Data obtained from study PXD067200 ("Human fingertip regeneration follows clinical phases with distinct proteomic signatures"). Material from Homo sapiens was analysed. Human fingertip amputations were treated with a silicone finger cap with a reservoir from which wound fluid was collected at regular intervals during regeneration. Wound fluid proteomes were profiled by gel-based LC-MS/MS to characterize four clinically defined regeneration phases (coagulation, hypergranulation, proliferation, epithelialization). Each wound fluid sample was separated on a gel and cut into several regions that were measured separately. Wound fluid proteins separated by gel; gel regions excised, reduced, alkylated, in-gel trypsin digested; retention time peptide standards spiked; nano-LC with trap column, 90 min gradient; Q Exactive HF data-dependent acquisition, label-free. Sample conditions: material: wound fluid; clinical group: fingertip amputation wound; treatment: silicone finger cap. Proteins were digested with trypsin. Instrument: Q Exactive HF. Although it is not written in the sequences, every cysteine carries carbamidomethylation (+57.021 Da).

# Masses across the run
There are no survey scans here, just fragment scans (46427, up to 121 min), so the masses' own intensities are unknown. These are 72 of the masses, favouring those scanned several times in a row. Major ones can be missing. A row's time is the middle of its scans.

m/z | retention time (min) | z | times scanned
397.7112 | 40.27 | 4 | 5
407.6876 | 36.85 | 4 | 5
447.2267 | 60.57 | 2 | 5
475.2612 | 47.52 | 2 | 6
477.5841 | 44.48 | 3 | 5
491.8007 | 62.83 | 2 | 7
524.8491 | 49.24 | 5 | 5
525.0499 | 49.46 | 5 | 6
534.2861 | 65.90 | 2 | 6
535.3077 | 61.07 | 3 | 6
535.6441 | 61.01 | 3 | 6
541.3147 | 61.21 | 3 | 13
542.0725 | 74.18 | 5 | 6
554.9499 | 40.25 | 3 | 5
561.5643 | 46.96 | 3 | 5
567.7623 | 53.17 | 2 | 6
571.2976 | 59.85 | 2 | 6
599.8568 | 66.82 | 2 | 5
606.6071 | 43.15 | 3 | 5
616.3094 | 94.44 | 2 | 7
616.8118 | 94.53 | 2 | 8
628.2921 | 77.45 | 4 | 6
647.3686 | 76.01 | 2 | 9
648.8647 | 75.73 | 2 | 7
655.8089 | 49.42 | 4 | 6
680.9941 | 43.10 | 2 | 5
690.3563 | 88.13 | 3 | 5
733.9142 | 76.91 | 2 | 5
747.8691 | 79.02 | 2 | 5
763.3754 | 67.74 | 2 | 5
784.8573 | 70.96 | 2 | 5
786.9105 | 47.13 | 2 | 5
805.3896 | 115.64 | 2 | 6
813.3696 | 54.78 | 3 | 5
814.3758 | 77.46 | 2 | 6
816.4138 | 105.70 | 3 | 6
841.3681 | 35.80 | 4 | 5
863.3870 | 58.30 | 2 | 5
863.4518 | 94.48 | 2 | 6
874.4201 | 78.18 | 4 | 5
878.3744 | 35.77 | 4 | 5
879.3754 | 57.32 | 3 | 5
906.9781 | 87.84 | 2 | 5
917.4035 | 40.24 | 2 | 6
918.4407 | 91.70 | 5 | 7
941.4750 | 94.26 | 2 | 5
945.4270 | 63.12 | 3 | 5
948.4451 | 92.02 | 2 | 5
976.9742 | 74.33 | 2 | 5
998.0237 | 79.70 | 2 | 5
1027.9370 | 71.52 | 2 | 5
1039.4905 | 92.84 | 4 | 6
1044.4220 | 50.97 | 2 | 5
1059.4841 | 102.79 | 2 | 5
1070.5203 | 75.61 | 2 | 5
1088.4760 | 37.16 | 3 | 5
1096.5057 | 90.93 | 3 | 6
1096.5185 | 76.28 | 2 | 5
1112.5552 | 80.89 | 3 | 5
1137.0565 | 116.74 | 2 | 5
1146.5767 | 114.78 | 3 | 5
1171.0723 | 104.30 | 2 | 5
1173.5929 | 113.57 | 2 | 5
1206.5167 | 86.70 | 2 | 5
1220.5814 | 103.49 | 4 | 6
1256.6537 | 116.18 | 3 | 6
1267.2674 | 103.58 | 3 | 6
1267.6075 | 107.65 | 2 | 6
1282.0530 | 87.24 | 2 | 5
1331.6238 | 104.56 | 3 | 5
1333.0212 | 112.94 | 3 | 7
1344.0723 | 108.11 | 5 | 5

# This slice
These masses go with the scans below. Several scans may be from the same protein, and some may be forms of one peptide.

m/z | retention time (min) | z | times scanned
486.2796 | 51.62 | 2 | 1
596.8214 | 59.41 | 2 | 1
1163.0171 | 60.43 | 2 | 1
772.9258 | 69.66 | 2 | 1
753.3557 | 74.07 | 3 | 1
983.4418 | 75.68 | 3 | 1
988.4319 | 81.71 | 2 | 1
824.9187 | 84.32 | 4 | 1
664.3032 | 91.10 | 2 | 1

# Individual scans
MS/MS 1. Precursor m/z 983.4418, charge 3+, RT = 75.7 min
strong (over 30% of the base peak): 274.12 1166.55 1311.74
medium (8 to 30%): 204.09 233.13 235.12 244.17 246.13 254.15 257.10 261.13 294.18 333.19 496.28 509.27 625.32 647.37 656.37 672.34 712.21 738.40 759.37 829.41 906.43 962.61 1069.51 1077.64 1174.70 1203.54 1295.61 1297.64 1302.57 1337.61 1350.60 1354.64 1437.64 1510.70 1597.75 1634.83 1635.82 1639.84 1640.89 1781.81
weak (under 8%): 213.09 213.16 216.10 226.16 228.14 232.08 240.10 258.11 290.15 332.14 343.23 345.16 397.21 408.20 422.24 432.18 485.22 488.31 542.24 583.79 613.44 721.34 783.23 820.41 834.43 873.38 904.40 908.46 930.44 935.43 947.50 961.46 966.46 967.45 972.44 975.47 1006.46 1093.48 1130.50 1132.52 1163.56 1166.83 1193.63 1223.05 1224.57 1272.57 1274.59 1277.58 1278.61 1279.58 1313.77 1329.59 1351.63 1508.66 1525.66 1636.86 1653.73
Annotation: [(294.18, "y(2)"), (422.24, "y(4)"), (509.27, "y(5)"), (672.34, "y(6)"), (759.37, "y(7)"), (906.43, "y(8)"), (1069.51, "y(9)"), (1166.55, "y(10)"), (583.79, "y(10) 2+"), (1295.61, "y(11)"), (1510.70, "y(13)"), (1302.57, "y(23) 2+"), (274.12, "b(2)"), (345.16, "b(3)"), (1351.63, "b(12)"), (1525.66, "b(14)"), (1653.73, "b(15)"), (1277.58, "y(11)-H2O"), (1329.59, "y(24)-NH3 2+"), (485.22, "b(5)-H2O"), (542.24, "b(6)-H2O"), (1508.66, "b(14)-NH3"), (1130.50, "b(20)-NH3 2+"), (246.13, "a(2)"), (216.10, "int GTG"), (432.18, "int SSQE")]
Potential peptides: {"LCAGTGENK(+42.05)CAFSSQEPYFSYSGAFK": "likely"}
Protein: Lactotransferrin (LTF, P02788), if the peptide is right

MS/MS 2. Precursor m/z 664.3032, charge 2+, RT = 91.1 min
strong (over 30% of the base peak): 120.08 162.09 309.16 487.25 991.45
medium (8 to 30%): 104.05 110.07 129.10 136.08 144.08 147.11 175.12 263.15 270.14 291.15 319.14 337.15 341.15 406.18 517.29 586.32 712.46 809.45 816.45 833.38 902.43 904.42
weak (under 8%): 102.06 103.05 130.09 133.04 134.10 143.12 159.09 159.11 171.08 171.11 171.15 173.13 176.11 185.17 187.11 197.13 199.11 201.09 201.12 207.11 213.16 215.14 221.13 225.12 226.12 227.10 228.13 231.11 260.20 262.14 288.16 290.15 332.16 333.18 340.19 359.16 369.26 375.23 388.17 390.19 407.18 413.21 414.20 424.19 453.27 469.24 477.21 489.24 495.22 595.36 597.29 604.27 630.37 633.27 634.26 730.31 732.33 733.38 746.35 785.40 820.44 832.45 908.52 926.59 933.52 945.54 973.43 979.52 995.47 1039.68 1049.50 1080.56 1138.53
Annotation: [(147.11, "y(1)"), (262.14, "y(2)"), (333.18, "y(3)"), (390.19, "y(4)"), (487.25, "y(5)"), (586.32, "y(6)"), (746.35, "y(7)"), (833.38, "y(8)"), (904.42, "y(9)"), (991.45, "y(10)"), (1138.53, "y(11)"), (337.15, "b(2)"), (424.19, "b(3)"), (495.22, "b(4)"), (129.10, "y(1)-H2O"), (130.09, "y(1)-NH3"), (469.24, "y(5)-H2O"), (973.43, "y(10)-H2O"), (319.14, "b(2)-H2O"), (406.18, "b(3)-H2O"), (477.21, "b(4)-H2O"), (162.09, "a(1)"), (309.16, "a(2)"), (197.13, "int VP"), (226.12, "int PGA"), (341.15, "int PGAD"), (120.08, "imm. F"), (133.04, "imm. C(cam)")]
Potential peptides: {"(+42.01)-FFSASCVPGADK": "likely"}
Protein: Lactotransferrin (LTF, P02788), if the peptide is right

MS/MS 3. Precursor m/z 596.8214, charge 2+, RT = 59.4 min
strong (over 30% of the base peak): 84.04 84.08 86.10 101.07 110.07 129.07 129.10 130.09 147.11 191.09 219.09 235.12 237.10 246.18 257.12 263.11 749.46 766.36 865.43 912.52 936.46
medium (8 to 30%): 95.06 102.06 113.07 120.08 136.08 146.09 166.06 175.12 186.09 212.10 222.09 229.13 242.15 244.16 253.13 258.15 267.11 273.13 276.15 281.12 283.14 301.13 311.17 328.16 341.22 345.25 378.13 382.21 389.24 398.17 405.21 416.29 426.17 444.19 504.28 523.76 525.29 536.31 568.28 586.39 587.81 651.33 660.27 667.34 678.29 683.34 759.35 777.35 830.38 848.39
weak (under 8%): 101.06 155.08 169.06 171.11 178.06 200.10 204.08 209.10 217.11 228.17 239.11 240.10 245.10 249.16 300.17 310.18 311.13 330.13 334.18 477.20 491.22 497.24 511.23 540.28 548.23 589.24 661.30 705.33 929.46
Annotation: [(147.11, "y(1)"), (246.18, "y(2)"), (345.25, "y(3)"), (416.29, "y(4)"), (586.39, "y(6)"), (749.46, "y(7)"), (912.52, "y(8)"), (525.29, "y(9) 2+"), (281.12, "b(2)"), (444.19, "b(3)"), (678.29, "b(5)"), (777.35, "b(6)"), (848.39, "b(7)"), (129.10, "y(1)-H2O"), (130.09, "y(1)-NH3"), (228.17, "y(2)-H2O"), (263.11, "b(2)-H2O"), (426.17, "b(3)-H2O"), (589.24, "b(4)-H2O"), (660.27, "b(5)-H2O"), (759.35, "b(6)-H2O"), (830.38, "b(7)-H2O"), (929.46, "b(8)-H2O"), (253.13, "a(2)"), (587.81, "p-H2O 2+"), (242.15, "int AVA"), (334.18, "int YAV"), (341.22, "int AVAV"), (398.17, "int YYA"), (405.21, "int YAVA"), (497.24, "int YYAV"), (84.08, "imm. K-NH3"), (110.07, "imm. H"), (136.08, "imm. Y")]
Potential peptides: {"(+42.01)-THYYAVAVVK": "very likely"}
Protein: Lactotransferrin (LTF, P02788)

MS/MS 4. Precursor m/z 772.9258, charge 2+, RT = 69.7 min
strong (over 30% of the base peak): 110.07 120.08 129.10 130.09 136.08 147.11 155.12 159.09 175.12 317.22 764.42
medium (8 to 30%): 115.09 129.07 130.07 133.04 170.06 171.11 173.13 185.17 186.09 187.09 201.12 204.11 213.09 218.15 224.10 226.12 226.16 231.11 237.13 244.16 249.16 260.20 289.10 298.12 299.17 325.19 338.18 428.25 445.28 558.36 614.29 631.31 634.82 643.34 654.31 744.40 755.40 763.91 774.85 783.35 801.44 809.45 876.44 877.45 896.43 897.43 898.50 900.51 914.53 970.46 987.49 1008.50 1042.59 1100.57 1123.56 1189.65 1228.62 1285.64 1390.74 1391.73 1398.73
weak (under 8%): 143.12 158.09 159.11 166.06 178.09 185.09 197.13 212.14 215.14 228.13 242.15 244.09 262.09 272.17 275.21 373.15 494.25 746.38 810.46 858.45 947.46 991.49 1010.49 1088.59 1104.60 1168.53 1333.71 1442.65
Annotation: [(147.11, "y(1)"), (260.20, "y(2)"), (317.22, "y(3)"), (445.28, "y(4)"), (558.36, "y(5)"), (801.44, "y(7)"), (914.53, "y(8)"), (1042.59, "y(9)"), (1189.65, "y(10)"), (1333.71, "y(12)"), (1390.74, "y(13)"), (155.12, "b(1)"), (212.14, "b(2)"), (631.31, "b(6)"), (744.40, "b(7)"), (858.45, "b(8)"), (987.49, "b(9)"), (494.25, "b(9) 2+"), (1100.57, "b(10)"), (1228.62, "b(11)"), (1285.64, "b(12)"), (643.34, "b(12) 2+"), (1398.73, "b(13)"), (129.10, "y(1)-H2O"), (130.09, "y(1)-NH3"), (428.25, "y(4)-NH3"), (338.18, "b(4)-H2O"), (614.29, "b(6)-NH3"), (970.46, "b(9)-NH3"), (634.82, "b(12)-NH3 2+"), (763.91, "p-H2O 2+"), (764.42, "p-NH3 2+"), (299.17, "int LQG"), (120.08, "imm. F")]
Potential peptides: {"(+26.02)-KGGSFQLNELQGLK": "likely"}
Protein: Lactotransferrin (LTF, P02788), if the peptide is right

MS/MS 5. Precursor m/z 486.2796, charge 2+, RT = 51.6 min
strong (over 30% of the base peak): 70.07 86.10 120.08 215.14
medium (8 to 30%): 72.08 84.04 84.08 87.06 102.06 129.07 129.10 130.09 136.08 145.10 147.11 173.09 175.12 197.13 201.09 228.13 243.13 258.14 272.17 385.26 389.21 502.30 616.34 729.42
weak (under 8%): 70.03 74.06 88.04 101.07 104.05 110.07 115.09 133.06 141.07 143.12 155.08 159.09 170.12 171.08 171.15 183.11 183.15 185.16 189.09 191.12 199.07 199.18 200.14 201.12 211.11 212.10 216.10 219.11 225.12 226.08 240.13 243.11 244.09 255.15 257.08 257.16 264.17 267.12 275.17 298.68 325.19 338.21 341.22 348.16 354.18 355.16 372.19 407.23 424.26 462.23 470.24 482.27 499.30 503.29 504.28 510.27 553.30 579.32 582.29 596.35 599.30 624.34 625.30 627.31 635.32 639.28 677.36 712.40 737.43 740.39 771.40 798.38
Annotation: [(147.11, "y(1)"), (275.17, "y(2)"), (389.21, "y(3)"), (502.30, "y(4)"), (616.34, "y(5)"), (729.42, "y(6)"), (243.13, "b(2)"), (129.10, "y(1)-H2O"), (130.09, "y(1)-NH3"), (257.16, "y(2)-H2O"), (258.14, "y(2)-NH3"), (372.19, "y(3)-NH3"), (712.40, "y(6)-NH3"), (225.12, "b(2)-H2O"), (338.21, "b(3)-H2O"), (102.06, "a(1)"), (215.14, "a(2)"), (341.22, "int ILN"), (470.24, "int NINQ"), (84.04, "imm. E-H2O"), (84.08, "imm. K-NH3"), (86.10, "imm. L/I"), (87.06, "imm. N"), (101.07, "imm. Q")]
Potential peptides: {"EILNINQK": "near certain"}
Protein: Complement C2 (C2, P06681)

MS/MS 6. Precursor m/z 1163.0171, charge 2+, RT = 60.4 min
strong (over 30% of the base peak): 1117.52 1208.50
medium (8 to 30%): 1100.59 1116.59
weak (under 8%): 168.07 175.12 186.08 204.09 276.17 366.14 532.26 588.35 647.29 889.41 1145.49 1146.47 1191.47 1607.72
Annotation: none made
Potential peptides: unidentified

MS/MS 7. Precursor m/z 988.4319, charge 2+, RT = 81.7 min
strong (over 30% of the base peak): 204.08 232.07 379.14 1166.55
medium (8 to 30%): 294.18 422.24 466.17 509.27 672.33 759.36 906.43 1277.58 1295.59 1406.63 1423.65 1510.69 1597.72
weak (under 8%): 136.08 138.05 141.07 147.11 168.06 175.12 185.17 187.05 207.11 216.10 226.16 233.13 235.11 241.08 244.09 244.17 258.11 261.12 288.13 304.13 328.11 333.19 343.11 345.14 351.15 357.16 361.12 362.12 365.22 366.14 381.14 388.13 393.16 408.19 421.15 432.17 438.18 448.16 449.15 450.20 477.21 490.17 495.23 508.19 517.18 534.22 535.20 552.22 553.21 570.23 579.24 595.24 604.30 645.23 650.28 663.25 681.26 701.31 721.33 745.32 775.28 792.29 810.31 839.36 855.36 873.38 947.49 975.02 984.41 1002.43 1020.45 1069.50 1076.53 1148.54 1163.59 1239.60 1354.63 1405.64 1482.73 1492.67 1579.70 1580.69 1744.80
Annotation: [(147.11, "y(1)"), (294.18, "y(2)"), (365.22, "y(3)"), (422.24, "y(4)"), (509.27, "y(5)"), (672.33, "y(6)"), (759.36, "y(7)"), (906.43, "y(8)"), (1069.50, "y(9)"), (1166.55, "y(10)"), (1295.59, "y(11)"), (1423.65, "y(12)"), (1510.69, "y(13)"), (1597.72, "y(14)"), (1744.80, "y(15)"), (232.07, "b(2)"), (379.14, "b(3)"), (466.17, "b(4)"), (553.21, "b(5)"), (681.26, "b(6)"), (810.31, "b(7)"), (1148.54, "y(10)-H2O"), (1277.58, "y(11)-H2O"), (1405.64, "y(12)-H2O"), (1406.63, "y(12)-NH3"), (1492.67, "y(13)-H2O"), (1579.70, "y(14)-H2O"), (1580.69, "y(14)-NH3"), (448.16, "b(4)-H2O"), (535.20, "b(5)-H2O"), (663.25, "b(6)-H2O"), (792.29, "b(7)-H2O"), (204.08, "a(2)"), (351.15, "a(3)"), (438.18, "a(4)"), (207.11, "int FS-CO"), (216.10, "int SQ"), (233.13, "int PY-CO"), (235.11, "int FS"), (258.11, "int QE"), (261.12, "int PY"), (345.14, "int SQE"), (408.19, "int PYF"), (432.17, "int SSQE"), (450.20, "int FSSQ"), (495.23, "int PYFS"), (745.32, "int PYFSYS"), (136.08, "imm. Y")]
Potential peptides: {"CAFSSQEPYFSYSGAFK": "near certain"}
Protein: Lactotransferrin (LTF, P02788)

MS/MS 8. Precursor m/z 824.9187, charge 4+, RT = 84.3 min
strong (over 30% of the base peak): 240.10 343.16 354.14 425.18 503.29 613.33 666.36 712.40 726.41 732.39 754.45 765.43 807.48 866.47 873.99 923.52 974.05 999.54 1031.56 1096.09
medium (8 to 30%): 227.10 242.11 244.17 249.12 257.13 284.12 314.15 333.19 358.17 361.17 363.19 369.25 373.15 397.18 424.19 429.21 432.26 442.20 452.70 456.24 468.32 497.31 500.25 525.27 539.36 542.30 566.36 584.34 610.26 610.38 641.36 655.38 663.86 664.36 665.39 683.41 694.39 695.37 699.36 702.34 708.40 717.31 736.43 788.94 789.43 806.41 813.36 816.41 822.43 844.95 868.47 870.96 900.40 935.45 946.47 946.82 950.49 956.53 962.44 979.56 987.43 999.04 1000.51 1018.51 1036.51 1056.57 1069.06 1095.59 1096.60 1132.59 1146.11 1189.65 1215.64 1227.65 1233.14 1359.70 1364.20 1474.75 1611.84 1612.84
Annotation: [(666.36, "y(6)"), (1056.57, "y(9)"), (664.36, "y(12) 2+"), (789.43, "y(14) 2+"), (1096.09, "y(20) 2+"), (1364.20, "y(26) 2+"), (257.13, "b(2)"), (442.20, "b(4)"), (240.10, "b(2)-NH3"), (354.14, "b(3)-NH3"), (424.19, "b(4)-H2O"), (425.18, "b(4)-NH3"), (610.26, "b(6)-NH3"), (813.36, "b(8)-H2O"), (900.40, "b(9)-H2O"), (987.43, "b(10)-H2O"), (314.15, "int QNA")]
Potential peptides: {"QQNAQGGFSSTQDTVVALHALSR(+14.02)YGAATFTR": "long shot"}
Protein: Pregnancy zone protein (PZP, P20742), if the peptide is right

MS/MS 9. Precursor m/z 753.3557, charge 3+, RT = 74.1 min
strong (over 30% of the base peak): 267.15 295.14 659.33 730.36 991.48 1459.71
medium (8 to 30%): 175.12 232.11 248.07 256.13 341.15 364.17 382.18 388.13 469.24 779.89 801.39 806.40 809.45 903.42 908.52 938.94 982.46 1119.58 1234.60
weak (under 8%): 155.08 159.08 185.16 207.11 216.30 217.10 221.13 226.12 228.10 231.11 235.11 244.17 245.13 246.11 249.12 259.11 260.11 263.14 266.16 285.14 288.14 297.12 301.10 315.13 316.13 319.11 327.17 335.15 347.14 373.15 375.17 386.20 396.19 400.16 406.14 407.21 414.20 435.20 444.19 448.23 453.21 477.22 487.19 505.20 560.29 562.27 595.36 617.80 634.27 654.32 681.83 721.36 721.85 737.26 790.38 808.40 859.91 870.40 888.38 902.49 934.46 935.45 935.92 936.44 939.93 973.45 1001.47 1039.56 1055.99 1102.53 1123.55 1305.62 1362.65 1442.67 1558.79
Annotation: [(175.12, "y(1)"), (335.15, "y(2)"), (448.23, "y(3)"), (562.27, "y(4)"), (659.33, "y(5)"), (806.40, "y(6)"), (934.46, "y(7)"), (991.48, "y(8)"), (1119.58, "y(9)"), (560.29, "y(9) 2+"), (1234.60, "y(10)"), (617.80, "y(10) 2+"), (1305.62, "y(11)"), (1362.65, "y(12)"), (681.83, "y(12) 2+"), (1459.71, "y(13)"), (730.36, "y(13) 2+"), (1558.79, "y(14)"), (779.89, "y(14) 2+"), (859.91, "y(15) 2+"), (903.42, "y(16) 2+"), (938.94, "y(17) 2+"), (982.46, "y(18) 2+"), (1055.99, "y(19) 2+"), (295.14, "b(2)"), (382.18, "b(3)"), (453.21, "b(4)"), (1102.53, "y(9)-NH3"), (1442.67, "y(13)-NH3"), (721.36, "y(13)-H2O 2+"), (721.85, "y(13)-NH3 2+"), (973.45, "y(18)-H2O 2+"), (364.17, "b(3)-H2O"), (435.20, "b(4)-H2O"), (267.15, "a(2)"), (155.08, "int PG"), (159.08, "int SA"), (207.11, "int FS-CO"), (217.10, "int FS-H2O"), (226.12, "int PGA"), (228.10, "int SAS-H2O"), (232.11, "int CV-CO"), (235.11, "int FS"), (246.11, "int SAS"), (248.07, "int SC"), (260.11, "int CV"), (301.10, "int ASC-H2O"), (319.11, "int ASC"), (341.15, "int PGAD"), (347.14, "int SCV"), (406.14, "int SASC"), (444.19, "int SCVP"), (469.24, "int PGADK")]
Potential peptides: {"FFSASCVPGADKGQFPNLCR": "near certain"}
Protein: Lactotransferrin (LTF, P02788)

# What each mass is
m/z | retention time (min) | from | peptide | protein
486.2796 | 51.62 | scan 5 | EILNINQK | C2
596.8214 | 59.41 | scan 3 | (+42.01)-THYYAVAVVK | LTF
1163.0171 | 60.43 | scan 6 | unknown | -
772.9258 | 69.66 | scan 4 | (+26.02)-KGGSFQLNELQGLK (uncertain) | LTF, if the peptide is right
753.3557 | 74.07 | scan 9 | FFSASCVPGADKGQFPNLCR | LTF
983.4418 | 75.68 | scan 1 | LCAGTGENK(+42.05)CAFSSQEPYFSYSGAFK (uncertain) | LTF, if the peptide is right
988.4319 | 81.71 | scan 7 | CAFSSQEPYFSYSGAFK | LTF
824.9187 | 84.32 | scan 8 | QQNAQGGFSSTQDTVVALHALSR(+14.02)YGAATFTR (only a guess) | PZP, if the peptide is right
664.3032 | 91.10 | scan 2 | (+42.01)-FFSASCVPGADK (uncertain) | LTF, if the peptide is right

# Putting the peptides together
- Scans 3, 7 and 9: 3 peptides of Lactotransferrin (LTF, P02788). These scans cover residues 109-118, 171-190 and 200-216 of its 710 residues. Scans 1, 2 and 4 may belong here too.